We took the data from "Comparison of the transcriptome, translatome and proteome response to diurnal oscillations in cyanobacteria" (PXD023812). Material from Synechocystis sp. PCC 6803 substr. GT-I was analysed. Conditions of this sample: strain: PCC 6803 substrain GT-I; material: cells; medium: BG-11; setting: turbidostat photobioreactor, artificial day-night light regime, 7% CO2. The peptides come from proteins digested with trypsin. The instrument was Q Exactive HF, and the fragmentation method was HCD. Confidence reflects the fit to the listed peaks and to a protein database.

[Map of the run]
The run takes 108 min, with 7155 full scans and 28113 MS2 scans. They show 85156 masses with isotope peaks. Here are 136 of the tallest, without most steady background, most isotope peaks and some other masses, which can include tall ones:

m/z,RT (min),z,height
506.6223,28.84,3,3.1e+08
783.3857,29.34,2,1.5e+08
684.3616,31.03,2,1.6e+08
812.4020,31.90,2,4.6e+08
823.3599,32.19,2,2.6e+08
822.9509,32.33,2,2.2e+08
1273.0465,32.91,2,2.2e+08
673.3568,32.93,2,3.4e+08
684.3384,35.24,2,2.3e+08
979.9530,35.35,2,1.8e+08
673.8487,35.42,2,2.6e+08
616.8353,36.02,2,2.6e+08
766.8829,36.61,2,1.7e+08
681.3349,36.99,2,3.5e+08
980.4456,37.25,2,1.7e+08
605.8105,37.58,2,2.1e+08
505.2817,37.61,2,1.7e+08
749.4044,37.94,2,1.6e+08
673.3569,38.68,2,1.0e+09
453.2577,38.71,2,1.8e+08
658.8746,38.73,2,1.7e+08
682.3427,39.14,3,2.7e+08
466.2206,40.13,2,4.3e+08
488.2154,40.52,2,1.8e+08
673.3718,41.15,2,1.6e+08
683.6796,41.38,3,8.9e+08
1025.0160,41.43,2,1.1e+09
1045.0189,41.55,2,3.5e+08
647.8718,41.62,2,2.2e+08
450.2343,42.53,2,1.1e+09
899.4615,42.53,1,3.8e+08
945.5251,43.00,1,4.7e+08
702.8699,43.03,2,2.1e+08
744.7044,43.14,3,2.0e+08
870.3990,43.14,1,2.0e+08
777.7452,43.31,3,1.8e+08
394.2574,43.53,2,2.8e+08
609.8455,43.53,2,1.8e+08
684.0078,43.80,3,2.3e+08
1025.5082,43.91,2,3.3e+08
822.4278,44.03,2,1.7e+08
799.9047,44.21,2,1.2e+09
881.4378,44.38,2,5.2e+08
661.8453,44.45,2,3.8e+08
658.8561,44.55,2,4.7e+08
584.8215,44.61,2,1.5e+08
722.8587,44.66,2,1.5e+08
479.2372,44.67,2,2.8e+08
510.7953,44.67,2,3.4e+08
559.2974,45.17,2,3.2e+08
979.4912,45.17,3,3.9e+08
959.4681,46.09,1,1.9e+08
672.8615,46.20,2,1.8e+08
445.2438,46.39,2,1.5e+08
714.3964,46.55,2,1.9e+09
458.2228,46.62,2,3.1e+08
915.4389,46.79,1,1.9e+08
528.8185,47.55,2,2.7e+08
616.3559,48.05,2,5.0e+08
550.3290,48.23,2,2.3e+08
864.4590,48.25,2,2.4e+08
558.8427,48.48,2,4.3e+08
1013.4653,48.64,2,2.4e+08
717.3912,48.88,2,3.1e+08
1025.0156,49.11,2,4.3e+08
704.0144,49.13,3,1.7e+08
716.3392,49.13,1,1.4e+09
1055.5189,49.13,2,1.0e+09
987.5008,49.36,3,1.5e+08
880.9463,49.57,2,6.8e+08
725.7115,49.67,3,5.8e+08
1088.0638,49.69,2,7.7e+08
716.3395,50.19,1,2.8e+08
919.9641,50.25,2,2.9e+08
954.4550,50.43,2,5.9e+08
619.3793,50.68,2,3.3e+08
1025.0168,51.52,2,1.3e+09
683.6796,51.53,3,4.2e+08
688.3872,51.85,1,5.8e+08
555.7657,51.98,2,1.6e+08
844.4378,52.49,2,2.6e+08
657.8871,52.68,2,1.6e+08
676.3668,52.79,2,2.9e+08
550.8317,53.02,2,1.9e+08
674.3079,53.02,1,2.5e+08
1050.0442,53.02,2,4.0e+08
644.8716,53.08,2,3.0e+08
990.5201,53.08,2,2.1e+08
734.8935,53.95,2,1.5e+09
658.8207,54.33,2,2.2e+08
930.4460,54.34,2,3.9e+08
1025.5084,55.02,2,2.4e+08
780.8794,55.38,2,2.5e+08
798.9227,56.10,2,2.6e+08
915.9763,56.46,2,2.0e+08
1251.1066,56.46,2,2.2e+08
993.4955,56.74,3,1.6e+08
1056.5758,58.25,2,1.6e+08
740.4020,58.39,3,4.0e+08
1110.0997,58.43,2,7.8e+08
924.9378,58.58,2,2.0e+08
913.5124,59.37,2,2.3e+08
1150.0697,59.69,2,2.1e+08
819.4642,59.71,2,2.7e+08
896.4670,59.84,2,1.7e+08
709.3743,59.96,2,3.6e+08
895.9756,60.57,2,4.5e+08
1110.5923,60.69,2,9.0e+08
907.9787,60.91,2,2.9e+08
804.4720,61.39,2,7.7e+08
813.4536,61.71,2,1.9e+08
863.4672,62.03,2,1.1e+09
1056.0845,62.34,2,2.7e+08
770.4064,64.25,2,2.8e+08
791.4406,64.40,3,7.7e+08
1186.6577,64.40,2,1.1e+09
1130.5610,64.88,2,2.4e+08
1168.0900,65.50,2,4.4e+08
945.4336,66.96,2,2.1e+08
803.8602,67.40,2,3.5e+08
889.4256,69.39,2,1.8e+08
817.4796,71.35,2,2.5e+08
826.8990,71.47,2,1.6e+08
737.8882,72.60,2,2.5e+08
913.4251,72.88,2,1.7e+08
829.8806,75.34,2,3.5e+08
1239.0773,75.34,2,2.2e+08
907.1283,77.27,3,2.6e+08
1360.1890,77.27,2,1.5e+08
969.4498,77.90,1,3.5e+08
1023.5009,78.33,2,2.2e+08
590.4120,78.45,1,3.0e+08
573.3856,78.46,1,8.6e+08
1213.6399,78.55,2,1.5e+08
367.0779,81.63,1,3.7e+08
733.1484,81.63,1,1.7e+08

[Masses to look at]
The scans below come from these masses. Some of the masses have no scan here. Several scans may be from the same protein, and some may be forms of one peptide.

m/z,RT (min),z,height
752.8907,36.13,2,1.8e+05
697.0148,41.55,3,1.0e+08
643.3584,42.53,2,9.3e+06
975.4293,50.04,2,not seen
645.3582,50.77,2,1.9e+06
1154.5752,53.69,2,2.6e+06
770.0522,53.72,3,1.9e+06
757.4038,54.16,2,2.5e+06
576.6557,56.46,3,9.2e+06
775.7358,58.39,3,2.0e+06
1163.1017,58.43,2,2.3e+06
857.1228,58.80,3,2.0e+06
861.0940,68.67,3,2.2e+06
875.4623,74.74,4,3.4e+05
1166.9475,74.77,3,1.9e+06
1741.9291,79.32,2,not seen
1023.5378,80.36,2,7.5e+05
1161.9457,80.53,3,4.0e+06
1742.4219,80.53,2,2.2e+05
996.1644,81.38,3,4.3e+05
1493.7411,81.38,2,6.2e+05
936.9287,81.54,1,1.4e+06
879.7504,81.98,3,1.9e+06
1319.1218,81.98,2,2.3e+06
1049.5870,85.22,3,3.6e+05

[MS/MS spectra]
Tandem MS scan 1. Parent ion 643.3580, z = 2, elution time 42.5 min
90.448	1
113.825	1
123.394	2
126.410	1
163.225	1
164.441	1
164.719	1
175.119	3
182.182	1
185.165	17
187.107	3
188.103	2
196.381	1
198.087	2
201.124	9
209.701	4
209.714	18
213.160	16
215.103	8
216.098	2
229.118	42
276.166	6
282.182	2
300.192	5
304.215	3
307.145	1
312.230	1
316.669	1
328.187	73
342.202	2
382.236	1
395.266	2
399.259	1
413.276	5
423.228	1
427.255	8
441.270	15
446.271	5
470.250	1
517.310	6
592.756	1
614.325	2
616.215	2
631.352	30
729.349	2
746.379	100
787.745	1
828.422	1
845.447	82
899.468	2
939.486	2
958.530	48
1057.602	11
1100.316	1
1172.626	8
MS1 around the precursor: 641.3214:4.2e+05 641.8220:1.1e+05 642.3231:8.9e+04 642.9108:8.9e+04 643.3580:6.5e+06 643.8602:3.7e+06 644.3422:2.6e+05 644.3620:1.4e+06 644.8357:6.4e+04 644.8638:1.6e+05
Putative peptide: IDVLVN[Deamidated]NAGITR
Confidence: 0.99
Could also be: none
Protein: 3-oxoacyl-[acyl-carrier-protein] reductase (fabG, P73574)
Peaks accounted for: y1 (175.119), y2 (276.166), y4 (446.271), y5 (517.310), y6 (631.352), y7 (746.379), y8 (845.447), y8²⁺ (423.228), y9 (958.530), y10 (1057.602), y11 (1172.626), b2 (229.118), b3 (328.187), b4 (441.270), y6-NH3 (614.325), y7-NH3 (729.349), y8-NH3 (828.422), a2 (201.124), a3 (300.192), a4 (413.276), int VL-CO (185.165), int DV-CO (187.107), int VL (213.160), int DV (215.103), int VLV (312.230), int DVLV (427.255)

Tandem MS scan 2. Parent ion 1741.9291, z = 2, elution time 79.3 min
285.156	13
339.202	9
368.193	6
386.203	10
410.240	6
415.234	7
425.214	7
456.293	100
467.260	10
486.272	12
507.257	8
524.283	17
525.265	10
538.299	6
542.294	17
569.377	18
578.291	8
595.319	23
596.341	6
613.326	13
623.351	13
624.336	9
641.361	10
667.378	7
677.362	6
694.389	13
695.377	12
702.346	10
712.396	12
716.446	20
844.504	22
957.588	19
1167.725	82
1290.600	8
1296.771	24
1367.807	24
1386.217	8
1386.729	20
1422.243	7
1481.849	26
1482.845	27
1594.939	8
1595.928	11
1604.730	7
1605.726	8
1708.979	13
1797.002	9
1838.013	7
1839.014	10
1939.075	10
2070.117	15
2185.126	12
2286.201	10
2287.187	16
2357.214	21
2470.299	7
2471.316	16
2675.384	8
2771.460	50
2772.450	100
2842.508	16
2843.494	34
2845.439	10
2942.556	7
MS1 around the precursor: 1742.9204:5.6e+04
Putative peptide: GVTVNAVAPGFIATDMTENLNAEPILQFIPLAR
Confidence: 0.99
Could also be: none
Protein: 3-oxoacyl-[acyl-carrier-protein] reductase (fabG, P73574)
Peaks accounted for: y4 (456.293), y5 (569.377), y6 (716.446), y7 (844.504), y8 (957.588), y10 (1167.725), y11 (1296.771), y12 (1367.807), y13 (1481.849), y14 (1594.939), y15 (1708.979), y16 (1838.013), y17 (1939.075), y18 (2070.117), y19 (2185.126), y20 (2286.201), y21 (2357.214), y22 (2470.299), y25 (2771.460), y25²⁺ (1386.217), y26 (2842.508), b6 (542.294), b7 (641.361), b8 (712.396), b4-H2O (339.202), b6-H2O (524.283), b6-NH3 (525.265), b7-H2O (623.351), b7-NH3 (624.336), b8-H2O (694.389), b8-NH3 (695.377), int VNA (285.156), int TVNA (386.203), int PGFI (415.234), int QFIP (486.272), y25²⁺ M+1 (1386.729), y13 M+1 (1482.845), y16 M+1 (1839.014), y20 M+1 (2287.187), y22 M+1 (2471.316), y25 M+1 (2772.450), y26 M+1 (2843.494)

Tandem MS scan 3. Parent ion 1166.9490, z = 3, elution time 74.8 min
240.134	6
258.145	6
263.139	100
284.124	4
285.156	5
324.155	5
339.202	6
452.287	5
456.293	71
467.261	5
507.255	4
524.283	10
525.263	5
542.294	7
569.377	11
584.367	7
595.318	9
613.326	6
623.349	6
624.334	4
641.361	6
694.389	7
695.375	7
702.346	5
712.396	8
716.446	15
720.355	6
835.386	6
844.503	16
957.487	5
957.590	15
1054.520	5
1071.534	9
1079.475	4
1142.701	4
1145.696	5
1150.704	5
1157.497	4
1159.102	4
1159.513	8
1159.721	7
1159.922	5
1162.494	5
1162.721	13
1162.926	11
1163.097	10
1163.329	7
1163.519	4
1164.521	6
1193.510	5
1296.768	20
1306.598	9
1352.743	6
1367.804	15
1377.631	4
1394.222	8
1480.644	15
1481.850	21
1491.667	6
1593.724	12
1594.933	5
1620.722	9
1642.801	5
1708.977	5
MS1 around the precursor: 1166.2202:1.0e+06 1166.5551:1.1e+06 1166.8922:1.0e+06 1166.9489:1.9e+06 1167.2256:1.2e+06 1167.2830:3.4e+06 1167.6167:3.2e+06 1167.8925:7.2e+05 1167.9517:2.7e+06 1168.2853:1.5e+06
Compared with scan 2, the neutral mass is about 15.98 Da heavier. Shared peaks include that scan's y6, y7, y8, y11, y12, y13, y14 and y15. Shifted by that mass, divided by the ion's charge: scan 2's y25²⁺ to 1394.222.
Putative peptide: GVTVNAVAPGFIATDM[Oxidation]TENLNAEPILQFIPLAR
Confidence: 0.90
Could also be: none
Protein: 3-oxoacyl-[acyl-carrier-protein] reductase (fabG, P73574)
Peaks accounted for: y4 (456.293), y5 (569.377), y6 (716.446), y7 (844.503), y8 (957.590), y10²⁺ (584.367), y11 (1296.768), y12 (1367.804), y13 (1481.850), y14 (1594.933), y15 (1708.977), y25²⁺ (1394.222), b3 (258.145), b6 (542.294), b7 (641.361), b8 (712.396), y10-NH3 (1150.704), b3-H2O (240.134), b4-H2O (339.202), b6-H2O (524.283), b6-NH3 (525.263), b7-H2O (623.349), b7-NH3 (624.334), b8-H2O (694.389), b8-NH3 (695.375), int VNA (285.156), int PILQ (452.287)

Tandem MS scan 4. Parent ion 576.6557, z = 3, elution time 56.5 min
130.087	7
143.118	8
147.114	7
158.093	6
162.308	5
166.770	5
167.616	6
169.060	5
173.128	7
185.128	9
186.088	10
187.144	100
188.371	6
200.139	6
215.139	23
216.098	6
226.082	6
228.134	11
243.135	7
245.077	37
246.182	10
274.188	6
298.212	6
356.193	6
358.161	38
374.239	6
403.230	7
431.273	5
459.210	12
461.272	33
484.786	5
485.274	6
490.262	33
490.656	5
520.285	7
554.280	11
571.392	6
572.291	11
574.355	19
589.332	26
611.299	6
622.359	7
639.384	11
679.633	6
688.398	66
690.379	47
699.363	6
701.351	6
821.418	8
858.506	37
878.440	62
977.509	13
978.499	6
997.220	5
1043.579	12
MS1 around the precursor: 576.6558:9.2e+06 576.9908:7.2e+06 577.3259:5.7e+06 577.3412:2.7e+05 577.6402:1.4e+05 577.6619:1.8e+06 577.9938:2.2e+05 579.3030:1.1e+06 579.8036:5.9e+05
Putative peptide: TIDELLGQGLNLSQVK
Confidence: 0.99
Could also be: none
Protein: Sll1961 protein (sll1961, P73804)
Peaks accounted for: y1 (147.114), y2 (246.182), y3 (374.239), y4 (461.272), y5 (574.355), y6 (688.398), y8 (858.506), y10 (1043.579), b2 (215.139), b4 (459.210), b5 (572.291), y1-NH3 (130.087), y9-H2O²⁺ (484.786), y9-NH3²⁺ (485.274), b5-H2O (554.280), a2 (187.144), int GQ-CO (158.093), int GQ (186.088), int LN-CO (200.139), int SQ (216.098), int LN (228.134), int EL (243.135), int DE (245.077), int LGQG (356.193), int IDE (358.161)
Likely interfering peptide: IALVNAGIVGMTVSEVR (3+), giving b2 (185.128), y2 (274.188), b3 (298.212), y3 (403.230), y4 (490.262), y5 (589.332), b7 (639.384), y6 (690.379), y7 (821.418), y8 (878.440), y9 (977.509)

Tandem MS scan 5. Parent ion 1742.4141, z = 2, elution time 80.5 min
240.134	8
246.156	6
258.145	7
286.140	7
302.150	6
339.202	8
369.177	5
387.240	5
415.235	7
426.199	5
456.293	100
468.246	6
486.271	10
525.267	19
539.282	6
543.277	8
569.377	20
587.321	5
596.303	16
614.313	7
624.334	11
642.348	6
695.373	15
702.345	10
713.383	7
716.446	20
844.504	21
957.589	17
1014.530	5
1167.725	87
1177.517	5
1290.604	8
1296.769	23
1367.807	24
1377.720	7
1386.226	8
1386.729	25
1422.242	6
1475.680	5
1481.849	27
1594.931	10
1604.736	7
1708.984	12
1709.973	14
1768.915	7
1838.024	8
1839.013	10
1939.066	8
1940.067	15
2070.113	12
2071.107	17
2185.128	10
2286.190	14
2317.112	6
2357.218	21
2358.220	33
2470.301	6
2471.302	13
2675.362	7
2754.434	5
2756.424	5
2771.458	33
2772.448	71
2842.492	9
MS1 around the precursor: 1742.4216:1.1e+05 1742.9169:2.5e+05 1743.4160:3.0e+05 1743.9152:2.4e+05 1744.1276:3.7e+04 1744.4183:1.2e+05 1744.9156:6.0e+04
Compared with scan 2, this peptide measures about 0.97 Da heavier. Shared peaks include scan 2's y18, y19, y20, y21, y22, y25, y25²⁺ and y26. Moved by the same mass: scan 2's b6 to 543.277.
Putative peptide: GVTVN[Deamidated]AVAPGFIATDMTENLNAEPILQFIPLAR
Confidence: 0.98
Could also be: none
Protein: 3-oxoacyl-[acyl-carrier-protein] reductase (fabG, P73574)
Peaks accounted for: y2 (246.156), y4 (456.293), y5 (569.377), y6 (716.446), y7 (844.504), y8 (957.589), y10 (1167.725), y11 (1296.769), y12 (1367.807), y13 (1481.849), y14 (1594.931), y15 (1708.984), y16 (1838.024), y17 (1939.066), y18 (2070.113), y19 (2185.128), y20 (2286.190), y21 (2357.218), y22 (2470.301), y25 (2771.458), y25²⁺ (1386.226), y26 (2842.492), b3 (258.145), b6 (543.277), b7 (642.348), b8 (713.383), b11 (1014.530), b23 (2317.112), y25-NH3 (2754.434), y25-NH3²⁺ (1377.720), b3-H2O (240.134), b4-H2O (339.202), b6-H2O (525.267), b7-H2O (624.334), b8-H2O (695.373), int VN[Deamidated]A (286.140), int PGF (302.150), int PGFI (415.235), int QFIP (486.271), int PGFIAT (587.321), y15 M+1 (1709.973), y16 M+1 (1839.013), y17 M+1 (1940.067), y18 M+1 (2071.107), y21 M+1 (2358.220), y22 M+1 (2471.302), y25 M+1 (2772.448)

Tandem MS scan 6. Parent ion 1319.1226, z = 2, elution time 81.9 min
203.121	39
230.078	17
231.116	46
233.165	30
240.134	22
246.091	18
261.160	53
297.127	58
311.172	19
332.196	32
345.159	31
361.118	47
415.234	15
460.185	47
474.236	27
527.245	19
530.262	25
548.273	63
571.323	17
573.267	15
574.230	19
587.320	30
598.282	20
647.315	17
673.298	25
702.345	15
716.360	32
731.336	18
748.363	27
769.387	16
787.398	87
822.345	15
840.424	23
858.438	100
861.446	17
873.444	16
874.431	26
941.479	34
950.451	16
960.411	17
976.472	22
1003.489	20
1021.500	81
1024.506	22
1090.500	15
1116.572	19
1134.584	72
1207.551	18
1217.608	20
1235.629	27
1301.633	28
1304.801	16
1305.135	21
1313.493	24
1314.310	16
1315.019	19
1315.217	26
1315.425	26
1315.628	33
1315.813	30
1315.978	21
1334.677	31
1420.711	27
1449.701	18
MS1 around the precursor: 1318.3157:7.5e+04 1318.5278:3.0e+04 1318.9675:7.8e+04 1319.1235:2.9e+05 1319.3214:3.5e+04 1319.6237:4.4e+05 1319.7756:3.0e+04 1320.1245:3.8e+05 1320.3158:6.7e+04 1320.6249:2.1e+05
Putative peptide: FLATDPAAAYITGQTFNVDGGMVMF
Confidence: 0.99
Could also be: none
Protein: 3-oxoacyl-[acyl-carrier-protein] reductase (fabG, P73574)
Peaks accounted for: y2 (297.127), b2 (261.160), b3 (332.196), b5 (548.273), b7 (716.360), b8 (787.398), b9 (858.438), b10 (1021.500), b11 (1134.584), b12 (1235.629), b14 (1420.711), b4-H2O (415.234), b5-H2O (530.262), b8-H2O (769.387), b9-H2O (840.424), b10-H2O (1003.489), b11-H2O (1116.572), a2 (233.165), int MV-CO (203.121), int DGG (230.078), int MV (231.116), int PAA (240.134), int GGM (246.091), int PAAA (311.172), int GGMV (345.159), int DGGM (361.118), int PAAAY (474.236), int PAAAYI (587.320)

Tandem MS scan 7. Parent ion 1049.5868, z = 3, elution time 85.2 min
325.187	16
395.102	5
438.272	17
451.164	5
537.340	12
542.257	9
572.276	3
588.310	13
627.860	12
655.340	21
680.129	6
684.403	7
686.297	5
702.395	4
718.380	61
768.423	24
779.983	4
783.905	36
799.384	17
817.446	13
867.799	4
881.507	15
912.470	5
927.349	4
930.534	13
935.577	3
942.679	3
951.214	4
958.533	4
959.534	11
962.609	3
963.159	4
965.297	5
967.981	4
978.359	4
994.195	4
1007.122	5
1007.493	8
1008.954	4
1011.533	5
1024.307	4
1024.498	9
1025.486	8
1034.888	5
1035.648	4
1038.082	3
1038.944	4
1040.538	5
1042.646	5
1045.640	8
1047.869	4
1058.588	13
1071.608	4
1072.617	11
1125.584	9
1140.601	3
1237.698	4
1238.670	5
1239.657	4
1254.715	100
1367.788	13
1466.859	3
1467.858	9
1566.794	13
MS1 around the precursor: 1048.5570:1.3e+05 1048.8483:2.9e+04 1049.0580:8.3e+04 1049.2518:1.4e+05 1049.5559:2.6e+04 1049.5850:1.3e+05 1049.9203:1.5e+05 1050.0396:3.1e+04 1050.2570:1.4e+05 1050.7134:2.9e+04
Putative peptide: DIGAGQLILN[Deamidated]ELEQALVIPVQLVPMETLK at M+1
Confidence: 0.90
Could also be: none
Protein: Sll1961 protein (sll1961, P73804)
Peaks accounted for: y6 (718.380), y7 (817.446), y8 (930.534), y9 (1058.588), y11 (1254.715), y11²⁺ (627.860), y12 (1367.788), y12²⁺ (684.403), y13 (1466.859), b6 (542.257), b7 (655.340), b8 (768.423), b9 (881.507), b11 (1125.584), b12 (1238.670), b15 (1566.794), y11-NH3 (1237.698), int PVQ (325.187), int IPVQ (438.272), int PVQLV (537.340), int PMETL (572.276), y13 M+1 (1467.858)

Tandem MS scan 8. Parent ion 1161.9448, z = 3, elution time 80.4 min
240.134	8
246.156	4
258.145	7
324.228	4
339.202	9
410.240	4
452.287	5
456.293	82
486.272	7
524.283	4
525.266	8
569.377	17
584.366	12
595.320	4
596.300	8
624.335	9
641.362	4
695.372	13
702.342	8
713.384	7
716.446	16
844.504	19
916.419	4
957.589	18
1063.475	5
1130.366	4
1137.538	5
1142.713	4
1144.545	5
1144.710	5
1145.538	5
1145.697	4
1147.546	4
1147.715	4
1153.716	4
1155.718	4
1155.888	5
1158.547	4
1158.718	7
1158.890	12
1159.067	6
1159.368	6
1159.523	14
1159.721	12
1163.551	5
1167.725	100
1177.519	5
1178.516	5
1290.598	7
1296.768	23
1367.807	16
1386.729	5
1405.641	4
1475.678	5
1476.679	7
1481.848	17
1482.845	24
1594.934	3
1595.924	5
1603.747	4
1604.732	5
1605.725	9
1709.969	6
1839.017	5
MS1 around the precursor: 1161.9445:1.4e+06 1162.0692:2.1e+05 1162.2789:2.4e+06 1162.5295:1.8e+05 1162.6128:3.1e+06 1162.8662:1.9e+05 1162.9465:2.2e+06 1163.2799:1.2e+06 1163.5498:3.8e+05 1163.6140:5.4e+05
The same neutral mass as scan 5, in a different charge state and at about the same time. A modification may sit on another residue here, which would move the fragments between the two sites. The peaks in common include that scan's y6, y7, y8, y10, y11, y12, y13 and y14.
Putative peptide: GVTVNAVAPGFIATDMTEN[Deamidated]LNAEPILQFIPLAR
Confidence: 0.65
Could also be: GVTVNAVAPGFIATDMTENLN[Deamidated]AEPILQFIPLAR (confidence 0.30)
Protein: 3-oxoacyl-[acyl-carrier-protein] reductase (fabG, P73574)
Peaks accounted for under the best match: y2 (246.156), y4 (456.293), y5 (569.377), y6 (716.446), y7 (844.504), y8 (957.589), y10 (1167.725), y10²⁺ (584.366), y11 (1296.768), y12 (1367.807), y13 (1481.848), y14 (1594.934), y15 (1709.969), y16 (1839.017), y25²⁺ (1386.729), b3 (258.145), b7 (641.362), b3-H2O (240.134), b4-H2O (339.202), b6-H2O (524.283), b6-NH3 (525.266), b7-NH3 (624.335), b8-NH3 (695.372), int PIL (324.228), int PILQ (452.287), int QFIP (486.272), y13 M+1 (1482.845), y14 M+1 (1595.924)

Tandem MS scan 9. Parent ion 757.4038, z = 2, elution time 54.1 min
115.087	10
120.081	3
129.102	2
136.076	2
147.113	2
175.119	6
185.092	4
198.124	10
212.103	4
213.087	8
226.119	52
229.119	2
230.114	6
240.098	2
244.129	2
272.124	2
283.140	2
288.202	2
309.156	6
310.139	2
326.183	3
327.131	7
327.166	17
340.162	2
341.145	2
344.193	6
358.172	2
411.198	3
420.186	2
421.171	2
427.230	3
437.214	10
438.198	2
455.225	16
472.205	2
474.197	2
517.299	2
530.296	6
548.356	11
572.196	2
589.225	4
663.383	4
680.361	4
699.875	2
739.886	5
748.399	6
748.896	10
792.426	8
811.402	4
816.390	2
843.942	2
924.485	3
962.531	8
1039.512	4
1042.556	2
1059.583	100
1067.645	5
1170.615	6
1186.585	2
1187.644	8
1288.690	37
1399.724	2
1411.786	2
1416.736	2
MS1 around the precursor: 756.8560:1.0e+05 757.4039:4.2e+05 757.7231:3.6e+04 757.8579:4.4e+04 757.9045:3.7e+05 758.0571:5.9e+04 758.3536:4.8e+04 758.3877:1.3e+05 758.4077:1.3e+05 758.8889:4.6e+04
Putative peptide: PQTQPGIEDFLLR
Confidence: 0.99
Could also be: none
Protein: Magnesium transport protein CorA (corA, Q55481)
Peaks accounted for: y1 (175.119), y2 (288.202), y4 (548.356), y5 (663.383), y6 (792.426), y8 (962.531), y9 (1059.583), y9²⁺ (530.296), y10 (1187.644), y11 (1288.690), b2 (226.119), b3 (327.166), b4 (455.225), y9-NH3 (1042.556), y10-NH3 (1170.615), y12-NH3 (1399.724), y12-H2O²⁺ (699.875), b3-H2O (309.156), b3-NH3 (310.139), b4-H2O (437.214), b4-NH3 (438.198), a2 (198.124), a4 (427.230), parent-H2O²⁺ (748.399), parent-NH3²⁺ (748.896), int QT-H2O (212.103), int QT (230.114), int QPG (283.140), int QTQ-H2O (340.162), int QTQ (358.172), immonium F (120.081)
Likely interfering peptide: DGVEAIGSMGADTPLAVLSDKPK (3+), giving y1 (147.113), b3 (272.124), b5 (472.205), y10 (1067.645), y14 (1411.786)

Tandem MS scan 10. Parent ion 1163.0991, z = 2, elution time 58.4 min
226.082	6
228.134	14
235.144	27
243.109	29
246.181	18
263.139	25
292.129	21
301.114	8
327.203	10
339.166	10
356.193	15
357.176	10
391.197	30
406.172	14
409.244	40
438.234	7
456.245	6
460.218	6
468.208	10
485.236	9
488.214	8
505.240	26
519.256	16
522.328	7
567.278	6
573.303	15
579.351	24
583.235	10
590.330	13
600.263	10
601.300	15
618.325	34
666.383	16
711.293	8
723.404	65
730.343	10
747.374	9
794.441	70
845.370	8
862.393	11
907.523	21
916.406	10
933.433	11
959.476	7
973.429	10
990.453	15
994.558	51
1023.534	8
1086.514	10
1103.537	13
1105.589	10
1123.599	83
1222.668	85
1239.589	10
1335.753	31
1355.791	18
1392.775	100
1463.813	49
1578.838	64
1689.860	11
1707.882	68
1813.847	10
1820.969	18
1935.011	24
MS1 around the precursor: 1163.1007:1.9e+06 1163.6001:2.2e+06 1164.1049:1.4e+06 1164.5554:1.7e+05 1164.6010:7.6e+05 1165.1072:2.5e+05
Putative peptide: VYQNLEDAGLVESIAGSGIYVK
Confidence: 0.99
Could also be: none
Protein: Sll1961 protein (sll1961, P73804)
Peaks accounted for: y2 (246.181), y3 (409.244), y4 (522.328), y5 (579.351), y6 (666.383), y7 (723.404), y8 (794.441), y9 (907.523), y10 (994.558), y11 (1123.599), y12 (1222.668), y13 (1335.753), y14 (1392.775), y15 (1463.813), y16 (1578.838), y17 (1707.882), y18 (1820.969), y19 (1935.011), b2 (263.139), b3 (391.197), b4 (505.240), b5 (618.325), b6 (747.374), b7 (862.393), b8 (933.433), b9 (990.453), b10 (1103.537), y11-H2O (1105.589), y17-H2O (1689.860), b4-NH3 (488.214), b5-NH3 (601.300), b6-NH3 (730.343), b7-NH3 (845.370), b8-NH3 (916.406), b9-NH3 (973.429), b10-NH3 (1086.514), a2 (235.144), a5 (590.330), int NL (228.134), int QN (243.109), int YQ (292.129), int NLE-H2O (339.166), int QNL (356.193), int NLE (357.176), int YQN (406.172), int QNLE (485.236), int YQNL (519.256)

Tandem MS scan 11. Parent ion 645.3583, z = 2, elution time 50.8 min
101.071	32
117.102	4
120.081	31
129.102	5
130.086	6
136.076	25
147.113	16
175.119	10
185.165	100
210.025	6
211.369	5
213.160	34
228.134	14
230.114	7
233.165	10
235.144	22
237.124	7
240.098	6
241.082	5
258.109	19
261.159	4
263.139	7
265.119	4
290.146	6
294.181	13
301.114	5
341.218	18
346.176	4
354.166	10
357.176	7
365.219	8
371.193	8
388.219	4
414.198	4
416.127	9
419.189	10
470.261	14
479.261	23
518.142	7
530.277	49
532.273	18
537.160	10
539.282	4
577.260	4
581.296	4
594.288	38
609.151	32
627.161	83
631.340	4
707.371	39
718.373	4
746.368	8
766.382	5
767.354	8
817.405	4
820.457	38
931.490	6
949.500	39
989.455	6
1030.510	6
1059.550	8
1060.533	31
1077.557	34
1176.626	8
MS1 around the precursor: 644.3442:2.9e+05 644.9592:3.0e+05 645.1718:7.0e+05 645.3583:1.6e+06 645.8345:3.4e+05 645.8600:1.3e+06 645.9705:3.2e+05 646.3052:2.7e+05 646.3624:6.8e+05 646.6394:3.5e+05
Putative peptide: IVQELLDNAFK
Confidence: 0.99
Could also be: none
Protein: histidine kinase (sll1555, P74288)
Peaks accounted for: y1 (147.113), y2 (294.181), y3 (365.219), y4 (479.261), y5 (594.288), y6 (707.371), y7 (820.457), y8 (949.500), y9 (1077.557), y9²⁺ (539.282), y10 (1176.626), b2 (213.160), b3 (341.218), b4 (470.261), y1-H2O (129.102), y1-NH3 (130.086), y5-NH3 (577.260), y8-H2O (931.490), y9-H2O (1059.550), y9-NH3 (1060.533), y9-H2O²⁺ (530.277), a2 (185.165), int VQ (228.134), int QE-CO (230.114), int QE-H2O (240.098), int QE (258.109), int DNA (301.114), int VQE (357.176), int QEL (371.193), int LDNA (414.198), immonium Q (101.071), immonium F (120.081)

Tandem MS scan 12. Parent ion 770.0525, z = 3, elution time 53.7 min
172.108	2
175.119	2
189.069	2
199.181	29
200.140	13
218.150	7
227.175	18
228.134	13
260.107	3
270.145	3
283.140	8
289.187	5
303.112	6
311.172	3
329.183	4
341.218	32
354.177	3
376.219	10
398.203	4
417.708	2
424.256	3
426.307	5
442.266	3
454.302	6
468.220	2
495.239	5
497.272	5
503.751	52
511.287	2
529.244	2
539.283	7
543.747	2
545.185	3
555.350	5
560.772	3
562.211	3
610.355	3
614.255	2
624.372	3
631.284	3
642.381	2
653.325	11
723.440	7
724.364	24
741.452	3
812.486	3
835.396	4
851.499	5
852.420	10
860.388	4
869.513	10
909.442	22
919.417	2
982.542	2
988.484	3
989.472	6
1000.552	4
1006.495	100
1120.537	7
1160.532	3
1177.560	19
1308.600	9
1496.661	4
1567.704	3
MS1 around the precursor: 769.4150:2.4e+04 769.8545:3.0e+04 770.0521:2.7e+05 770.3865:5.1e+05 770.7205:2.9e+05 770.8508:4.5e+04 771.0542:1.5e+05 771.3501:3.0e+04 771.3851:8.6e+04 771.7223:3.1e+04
Putative peptide: IINITSVAGMMGNPGQANYSAAK
Confidence: 0.99
Could also be: none
Protein: 3-oxoacyl-[acyl-carrier-protein] reductase (fabG, P73574)
Peaks accounted for: y2 (218.150), y3 (289.187), y4 (376.219), y5 (539.283), y5²⁺ (270.145), y6 (653.325), y7 (724.364), y8 (852.420), y9 (909.442), y10 (1006.495), y10²⁺ (503.751), y11 (1120.537), y11²⁺ (560.772), y12 (1177.560), y13 (1308.600), y15 (1496.661), y16 (1567.704), b2 (227.175), b3 (341.218), b4 (454.302), b5 (555.350), b6 (642.381), b7 (741.452), b8 (812.486), b9 (869.513), b10 (1000.552), y2-H2O (200.140), y8-NH3 (835.396), y8-H2O²⁺ (417.708), y10-H2O (988.484), y10-NH3 (989.472), y10-NH3²⁺ (495.239), y12-NH3 (1160.532), y19-NH3²⁺ (919.417), b6-H2O (624.372), b7-H2O (723.440), b9-H2O (851.499), b10-H2O (982.542), a2 (199.181), a4 (426.307), int GM (189.069), int IN (228.134), int AGM (260.107), int PGQ (283.140), int MGN (303.112), int NIT-H2O (311.172), int NIT (329.183), int PGQA (354.177), int INIT (442.266), int PGQAN (468.220), int PGQANY (631.284)

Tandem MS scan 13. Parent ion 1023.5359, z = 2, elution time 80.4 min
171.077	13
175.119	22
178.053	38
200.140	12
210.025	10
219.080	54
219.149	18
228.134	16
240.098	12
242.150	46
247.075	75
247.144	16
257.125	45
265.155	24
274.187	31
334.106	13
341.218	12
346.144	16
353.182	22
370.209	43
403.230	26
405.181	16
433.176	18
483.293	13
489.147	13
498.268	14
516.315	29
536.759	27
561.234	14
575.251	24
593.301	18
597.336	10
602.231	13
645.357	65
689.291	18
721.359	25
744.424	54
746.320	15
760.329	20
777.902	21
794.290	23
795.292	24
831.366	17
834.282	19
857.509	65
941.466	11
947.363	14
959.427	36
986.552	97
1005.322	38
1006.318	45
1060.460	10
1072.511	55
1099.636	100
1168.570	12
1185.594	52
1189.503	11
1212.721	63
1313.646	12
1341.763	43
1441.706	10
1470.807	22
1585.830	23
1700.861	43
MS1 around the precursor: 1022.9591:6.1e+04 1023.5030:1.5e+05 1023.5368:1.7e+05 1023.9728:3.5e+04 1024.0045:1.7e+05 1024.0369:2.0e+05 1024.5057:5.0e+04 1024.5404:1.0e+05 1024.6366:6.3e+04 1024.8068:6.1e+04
Putative peptide: M[Oxidation]EGVQQAAQLIQQLQVFV
Confidence: 0.99
Could also be: none
Protein: Thioredoxin-like protein slr0233 (slr0233, P52232)
Peaks accounted for: y2 (265.155), b3 (334.106), b4 (433.176), b5 (561.234), b6 (689.291), b7 (760.329), b8 (831.366), b9 (959.427), b10 (1072.511), b11 (1185.594), b12 (1313.646), b13 (1441.706), y2-H2O (247.144), b11-NH3 (1168.570), a4 (405.181)
Likely interfering peptide: DMVDDEELLELVELEVR (2+), giving y1 (175.119), b2 (247.075), y2 (274.187), b3 (346.144), y3 (403.230), y4 (516.315), y5 (645.357), y6 (744.424), b7 (834.282), y7 (857.509), b8 (947.363), y8 (986.552), y9 (1099.636), y10 (1212.721), y11 (1341.763), y12 (1470.807), y13 (1585.830), y14 (1700.861)

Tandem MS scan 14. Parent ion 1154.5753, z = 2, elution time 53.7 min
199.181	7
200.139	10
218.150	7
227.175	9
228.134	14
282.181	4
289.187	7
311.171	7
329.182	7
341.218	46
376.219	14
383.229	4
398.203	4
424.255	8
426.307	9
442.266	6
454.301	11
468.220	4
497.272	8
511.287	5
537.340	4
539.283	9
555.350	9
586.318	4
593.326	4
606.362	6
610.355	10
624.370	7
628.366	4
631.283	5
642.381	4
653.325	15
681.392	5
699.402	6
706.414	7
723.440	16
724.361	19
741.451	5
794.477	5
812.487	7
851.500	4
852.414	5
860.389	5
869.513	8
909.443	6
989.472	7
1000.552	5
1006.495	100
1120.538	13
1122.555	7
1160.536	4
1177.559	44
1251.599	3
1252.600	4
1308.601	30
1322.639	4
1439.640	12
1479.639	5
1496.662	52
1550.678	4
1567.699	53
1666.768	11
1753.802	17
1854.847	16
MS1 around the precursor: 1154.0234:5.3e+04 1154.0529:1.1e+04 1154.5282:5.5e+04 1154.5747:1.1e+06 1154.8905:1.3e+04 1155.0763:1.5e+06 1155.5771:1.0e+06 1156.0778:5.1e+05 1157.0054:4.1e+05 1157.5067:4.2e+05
The same neutral mass as scan 12, at another charge and at about the same time. Shared peaks include that scan's y8, y9, y10, y11, y12, y13, y15 and y16.
Putative peptide: IINITSVAGMMGNPGQANYSAAK
Confidence: 0.99
Could also be: none
Protein: 3-oxoacyl-[acyl-carrier-protein] reductase (fabG, P73574)
Peaks accounted for: y2 (218.150), y3 (289.187), y4 (376.219), y5 (539.283), y6 (653.325), y7 (724.361), y8 (852.414), y9 (909.443), y10 (1006.495), y11 (1120.538), y12 (1177.559), y13 (1308.601), y14 (1439.640), y15 (1496.662), y16 (1567.699), y17 (1666.768), y18 (1753.802), y19 (1854.847), b2 (227.175), b3 (341.218), b4 (454.301), b5 (555.350), b6 (642.381), b7 (741.451), b8 (812.487), b9 (869.513), b10 (1000.552), y2-H2O (200.139), y10-NH3 (989.472), y12-NH3 (1160.536), y15-NH3 (1479.639), y16-NH3 (1550.678), b5-H2O (537.340), b6-H2O (624.370), b7-H2O (723.440), b8-H2O (794.477), b9-H2O (851.500), a2 (199.181), a4 (426.307), int IN (228.134), int NIT-H2O (311.171), int NIT (329.182), int INIT (442.266), int PGQAN (468.220), int PGQANY (631.283)

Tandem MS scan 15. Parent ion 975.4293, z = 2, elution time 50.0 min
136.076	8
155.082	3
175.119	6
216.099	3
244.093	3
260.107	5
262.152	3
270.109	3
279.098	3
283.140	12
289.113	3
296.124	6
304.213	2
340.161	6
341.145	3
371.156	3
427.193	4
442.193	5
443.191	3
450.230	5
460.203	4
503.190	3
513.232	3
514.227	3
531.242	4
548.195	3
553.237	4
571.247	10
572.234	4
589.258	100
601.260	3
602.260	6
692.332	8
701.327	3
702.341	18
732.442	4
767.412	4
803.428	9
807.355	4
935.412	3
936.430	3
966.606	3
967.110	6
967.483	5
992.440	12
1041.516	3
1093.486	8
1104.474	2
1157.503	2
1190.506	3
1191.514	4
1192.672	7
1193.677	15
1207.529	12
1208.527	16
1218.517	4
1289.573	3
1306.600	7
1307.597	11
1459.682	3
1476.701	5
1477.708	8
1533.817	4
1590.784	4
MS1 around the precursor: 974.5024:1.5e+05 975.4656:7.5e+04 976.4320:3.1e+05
Putative peptide: VC[Carbamidomethyl]LNDVNC[Carbamidomethyl]C[Carbamidomethyl]ILPGQGSGS
Confidence: 0.90
Could also be: none
Protein: Response regulator like protein (ssl0564, Q55540)
Peaks accounted for: y7 (589.258), y8 (702.341), b2 (260.107), b5 (602.260), b6 (701.327), y4-H2O (289.113), y7-H2O (571.247), y7-NH3 (572.234), int PGQ (283.140), int PGQG (340.161), int PGQGS (427.193), int NDVN (443.191), int C[Carbamidomethyl]LND (503.190), int NC[Carbamidomethyl]C[Carbamidomethyl]I (548.195)

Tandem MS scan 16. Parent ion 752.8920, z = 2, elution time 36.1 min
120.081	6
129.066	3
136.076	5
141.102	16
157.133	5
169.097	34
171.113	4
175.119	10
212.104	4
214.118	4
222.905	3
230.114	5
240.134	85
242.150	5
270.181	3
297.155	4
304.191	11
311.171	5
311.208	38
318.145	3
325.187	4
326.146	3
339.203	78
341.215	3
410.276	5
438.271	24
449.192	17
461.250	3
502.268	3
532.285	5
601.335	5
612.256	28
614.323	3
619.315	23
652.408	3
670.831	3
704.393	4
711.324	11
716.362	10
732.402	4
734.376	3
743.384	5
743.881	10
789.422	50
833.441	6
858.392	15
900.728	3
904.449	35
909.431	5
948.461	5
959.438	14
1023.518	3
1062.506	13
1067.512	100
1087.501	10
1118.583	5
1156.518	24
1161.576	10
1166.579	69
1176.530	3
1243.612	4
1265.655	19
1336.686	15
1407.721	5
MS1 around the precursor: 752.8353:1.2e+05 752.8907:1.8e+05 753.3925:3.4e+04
Putative peptide: PAAVVYDGISAAQSR
Confidence: 0.99
Could also be: none
Protein: Signal recognition particle receptor FtsY (ftsY, P73930)
Peaks accounted for: y1 (175.119), y4 (461.250), y5 (532.285), y6 (619.315), y7 (732.402), y8 (789.422), y9 (904.449), y10 (1067.512), y11 (1166.579), y12 (1265.655), y13 (1336.686), y14 (1407.721), b2 (169.097), b3 (240.134), b4 (339.203), b5 (438.271), b6 (601.335), b7 (716.362), a2 (141.102), a4 (311.208), a5 (410.276), parent-H2O²⁺ (743.881), int AV (171.113), int SAA-H2O (212.104), int SAA (230.114), int AAV (242.150), int AVV (270.181), immonium Y (136.076)

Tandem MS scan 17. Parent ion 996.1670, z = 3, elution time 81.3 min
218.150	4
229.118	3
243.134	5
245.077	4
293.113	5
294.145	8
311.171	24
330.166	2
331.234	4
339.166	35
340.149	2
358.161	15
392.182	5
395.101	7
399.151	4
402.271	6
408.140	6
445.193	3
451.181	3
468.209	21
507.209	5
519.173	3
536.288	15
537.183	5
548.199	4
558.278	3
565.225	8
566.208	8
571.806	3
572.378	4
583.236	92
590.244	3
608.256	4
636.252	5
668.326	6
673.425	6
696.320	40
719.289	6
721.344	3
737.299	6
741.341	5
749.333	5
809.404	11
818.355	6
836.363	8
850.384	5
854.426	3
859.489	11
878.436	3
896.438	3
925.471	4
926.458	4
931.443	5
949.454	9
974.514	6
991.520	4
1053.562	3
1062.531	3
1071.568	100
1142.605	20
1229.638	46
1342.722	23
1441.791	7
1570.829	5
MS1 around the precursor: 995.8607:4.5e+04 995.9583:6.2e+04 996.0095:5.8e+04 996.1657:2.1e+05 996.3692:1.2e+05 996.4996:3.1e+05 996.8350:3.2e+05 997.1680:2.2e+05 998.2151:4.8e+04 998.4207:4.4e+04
Putative peptide: [Gln->pyro-Glu]-QNIEDILSLEDYEVISAPDGETGLALAK
Confidence: 0.99
Could also be: none
Protein: histidine kinase (sll1555, P74288)
Peaks accounted for: y2 (218.150), y3 (331.234), y4 (402.271), y6 (572.378), y7 (673.425), y9 (859.489), y10 (974.514), y11 (1071.568), y11²⁺ (536.288), y12 (1142.605), y12²⁺ (571.806), y13 (1229.638), y14 (1342.722), y15 (1441.791), y16 (1570.829), b3 (339.166), b4 (468.209), b5 (583.236), b6 (696.320), b7 (809.404), b8 (896.438), y11-H2O (1053.562), b4-NH3 (451.181), b5-H2O (565.225), b5-NH3 (566.208), a3 (311.171), a6 (668.326), int DI (229.118), int IE (243.134), int ED (245.077), int YE (293.113), int SLE (330.166), int IED-H2O (340.149), int IED (358.161), int YEV (392.182), int PDGE (399.151), int EDY (408.140), int SLED (445.193), int DYEV (507.209), int EDYE (537.183)

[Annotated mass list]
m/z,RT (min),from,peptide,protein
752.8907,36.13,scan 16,PAAVVYDGISAAQSR,ftsY
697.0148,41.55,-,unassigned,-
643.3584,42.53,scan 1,IDVLVN[Deamidated]NAGITR,fabG
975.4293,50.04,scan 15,VC[Carbamidomethyl]LNDVNC[Carbamidomethyl]C[Carbamidomethyl]ILPGQGSGS,Response regulator like protein (Q55540)
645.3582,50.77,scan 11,IVQELLDNAFK,histidine kinase (P74288)
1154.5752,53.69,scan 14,IINITSVAGMMGNPGQANYSAAK,fabG
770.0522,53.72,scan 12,IINITSVAGMMGNPGQANYSAAK,fabG
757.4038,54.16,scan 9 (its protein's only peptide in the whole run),PQTQPGIEDFLLR,corA (rests on one peptide)
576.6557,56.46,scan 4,TIDELLGQGLNLSQVK,Sll1961 protein (P73804)
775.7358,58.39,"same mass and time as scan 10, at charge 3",VYQNLEDAGLVESIAGSGIYVK,Sll1961 protein (P73804)
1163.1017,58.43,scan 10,VYQNLEDAGLVESIAGSGIYVK,Sll1961 protein (P73804)
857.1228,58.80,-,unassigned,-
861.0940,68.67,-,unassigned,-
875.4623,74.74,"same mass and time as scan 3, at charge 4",GVTVNAVAPGFIATDM[Oxidation]TENLNAEPILQFIPLAR,fabG
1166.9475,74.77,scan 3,GVTVNAVAPGFIATDM[Oxidation]TENLNAEPILQFIPLAR,fabG
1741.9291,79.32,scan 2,GVTVNAVAPGFIATDMTENLNAEPILQFIPLAR,fabG
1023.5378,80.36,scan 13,M[Oxidation]EGVQQAAQLIQQLQVFV,slr0233
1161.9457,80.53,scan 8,GVTVNAVAPGFIATDMTEN[Deamidated]LNAEPILQFIPLAR (site uncertain),fabG
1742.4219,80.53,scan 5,GVTVN[Deamidated]AVAPGFIATDMTENLNAEPILQFIPLAR,fabG
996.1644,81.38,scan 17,[Gln->pyro-Glu]-QNIEDILSLEDYEVISAPDGETGLALAK,histidine kinase (P74288)
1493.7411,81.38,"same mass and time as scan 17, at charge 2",[Gln->pyro-Glu]-QNIEDILSLEDYEVISAPDGETGLALAK,histidine kinase (P74288)
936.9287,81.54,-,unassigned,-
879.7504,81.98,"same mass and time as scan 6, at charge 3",FLATDPAAAYITGQTFNVDGGMVMF,fabG
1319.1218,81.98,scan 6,FLATDPAAAYITGQTFNVDGGMVMF,fabG
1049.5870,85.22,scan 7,DIGAGQLILN[Deamidated]ELEQALVIPVQLVPMETLK at M+1,Sll1961 protein (P73804)

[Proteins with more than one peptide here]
- Scans 1, 2, 3, 5, 6, 8, 12 and 14: 4 peptides of 3-oxoacyl-[acyl-carrier-protein] reductase (fabG, P73574). These scans cover residues 85-96, 138-160, 178-210 and 223-247 of its 247 residues.
- Scans 4, 7 and 10: 3 peptides of Sll1961 protein (sll1961, P73804). These scans cover residues 102-123, 151-166 and 191-219 of its 388 residues.
- Scans 11 and 17: 2 peptides of histidine kinase (sll1555, P74288). These scans cover residues 15-42 and 264-274 of its 368 residues.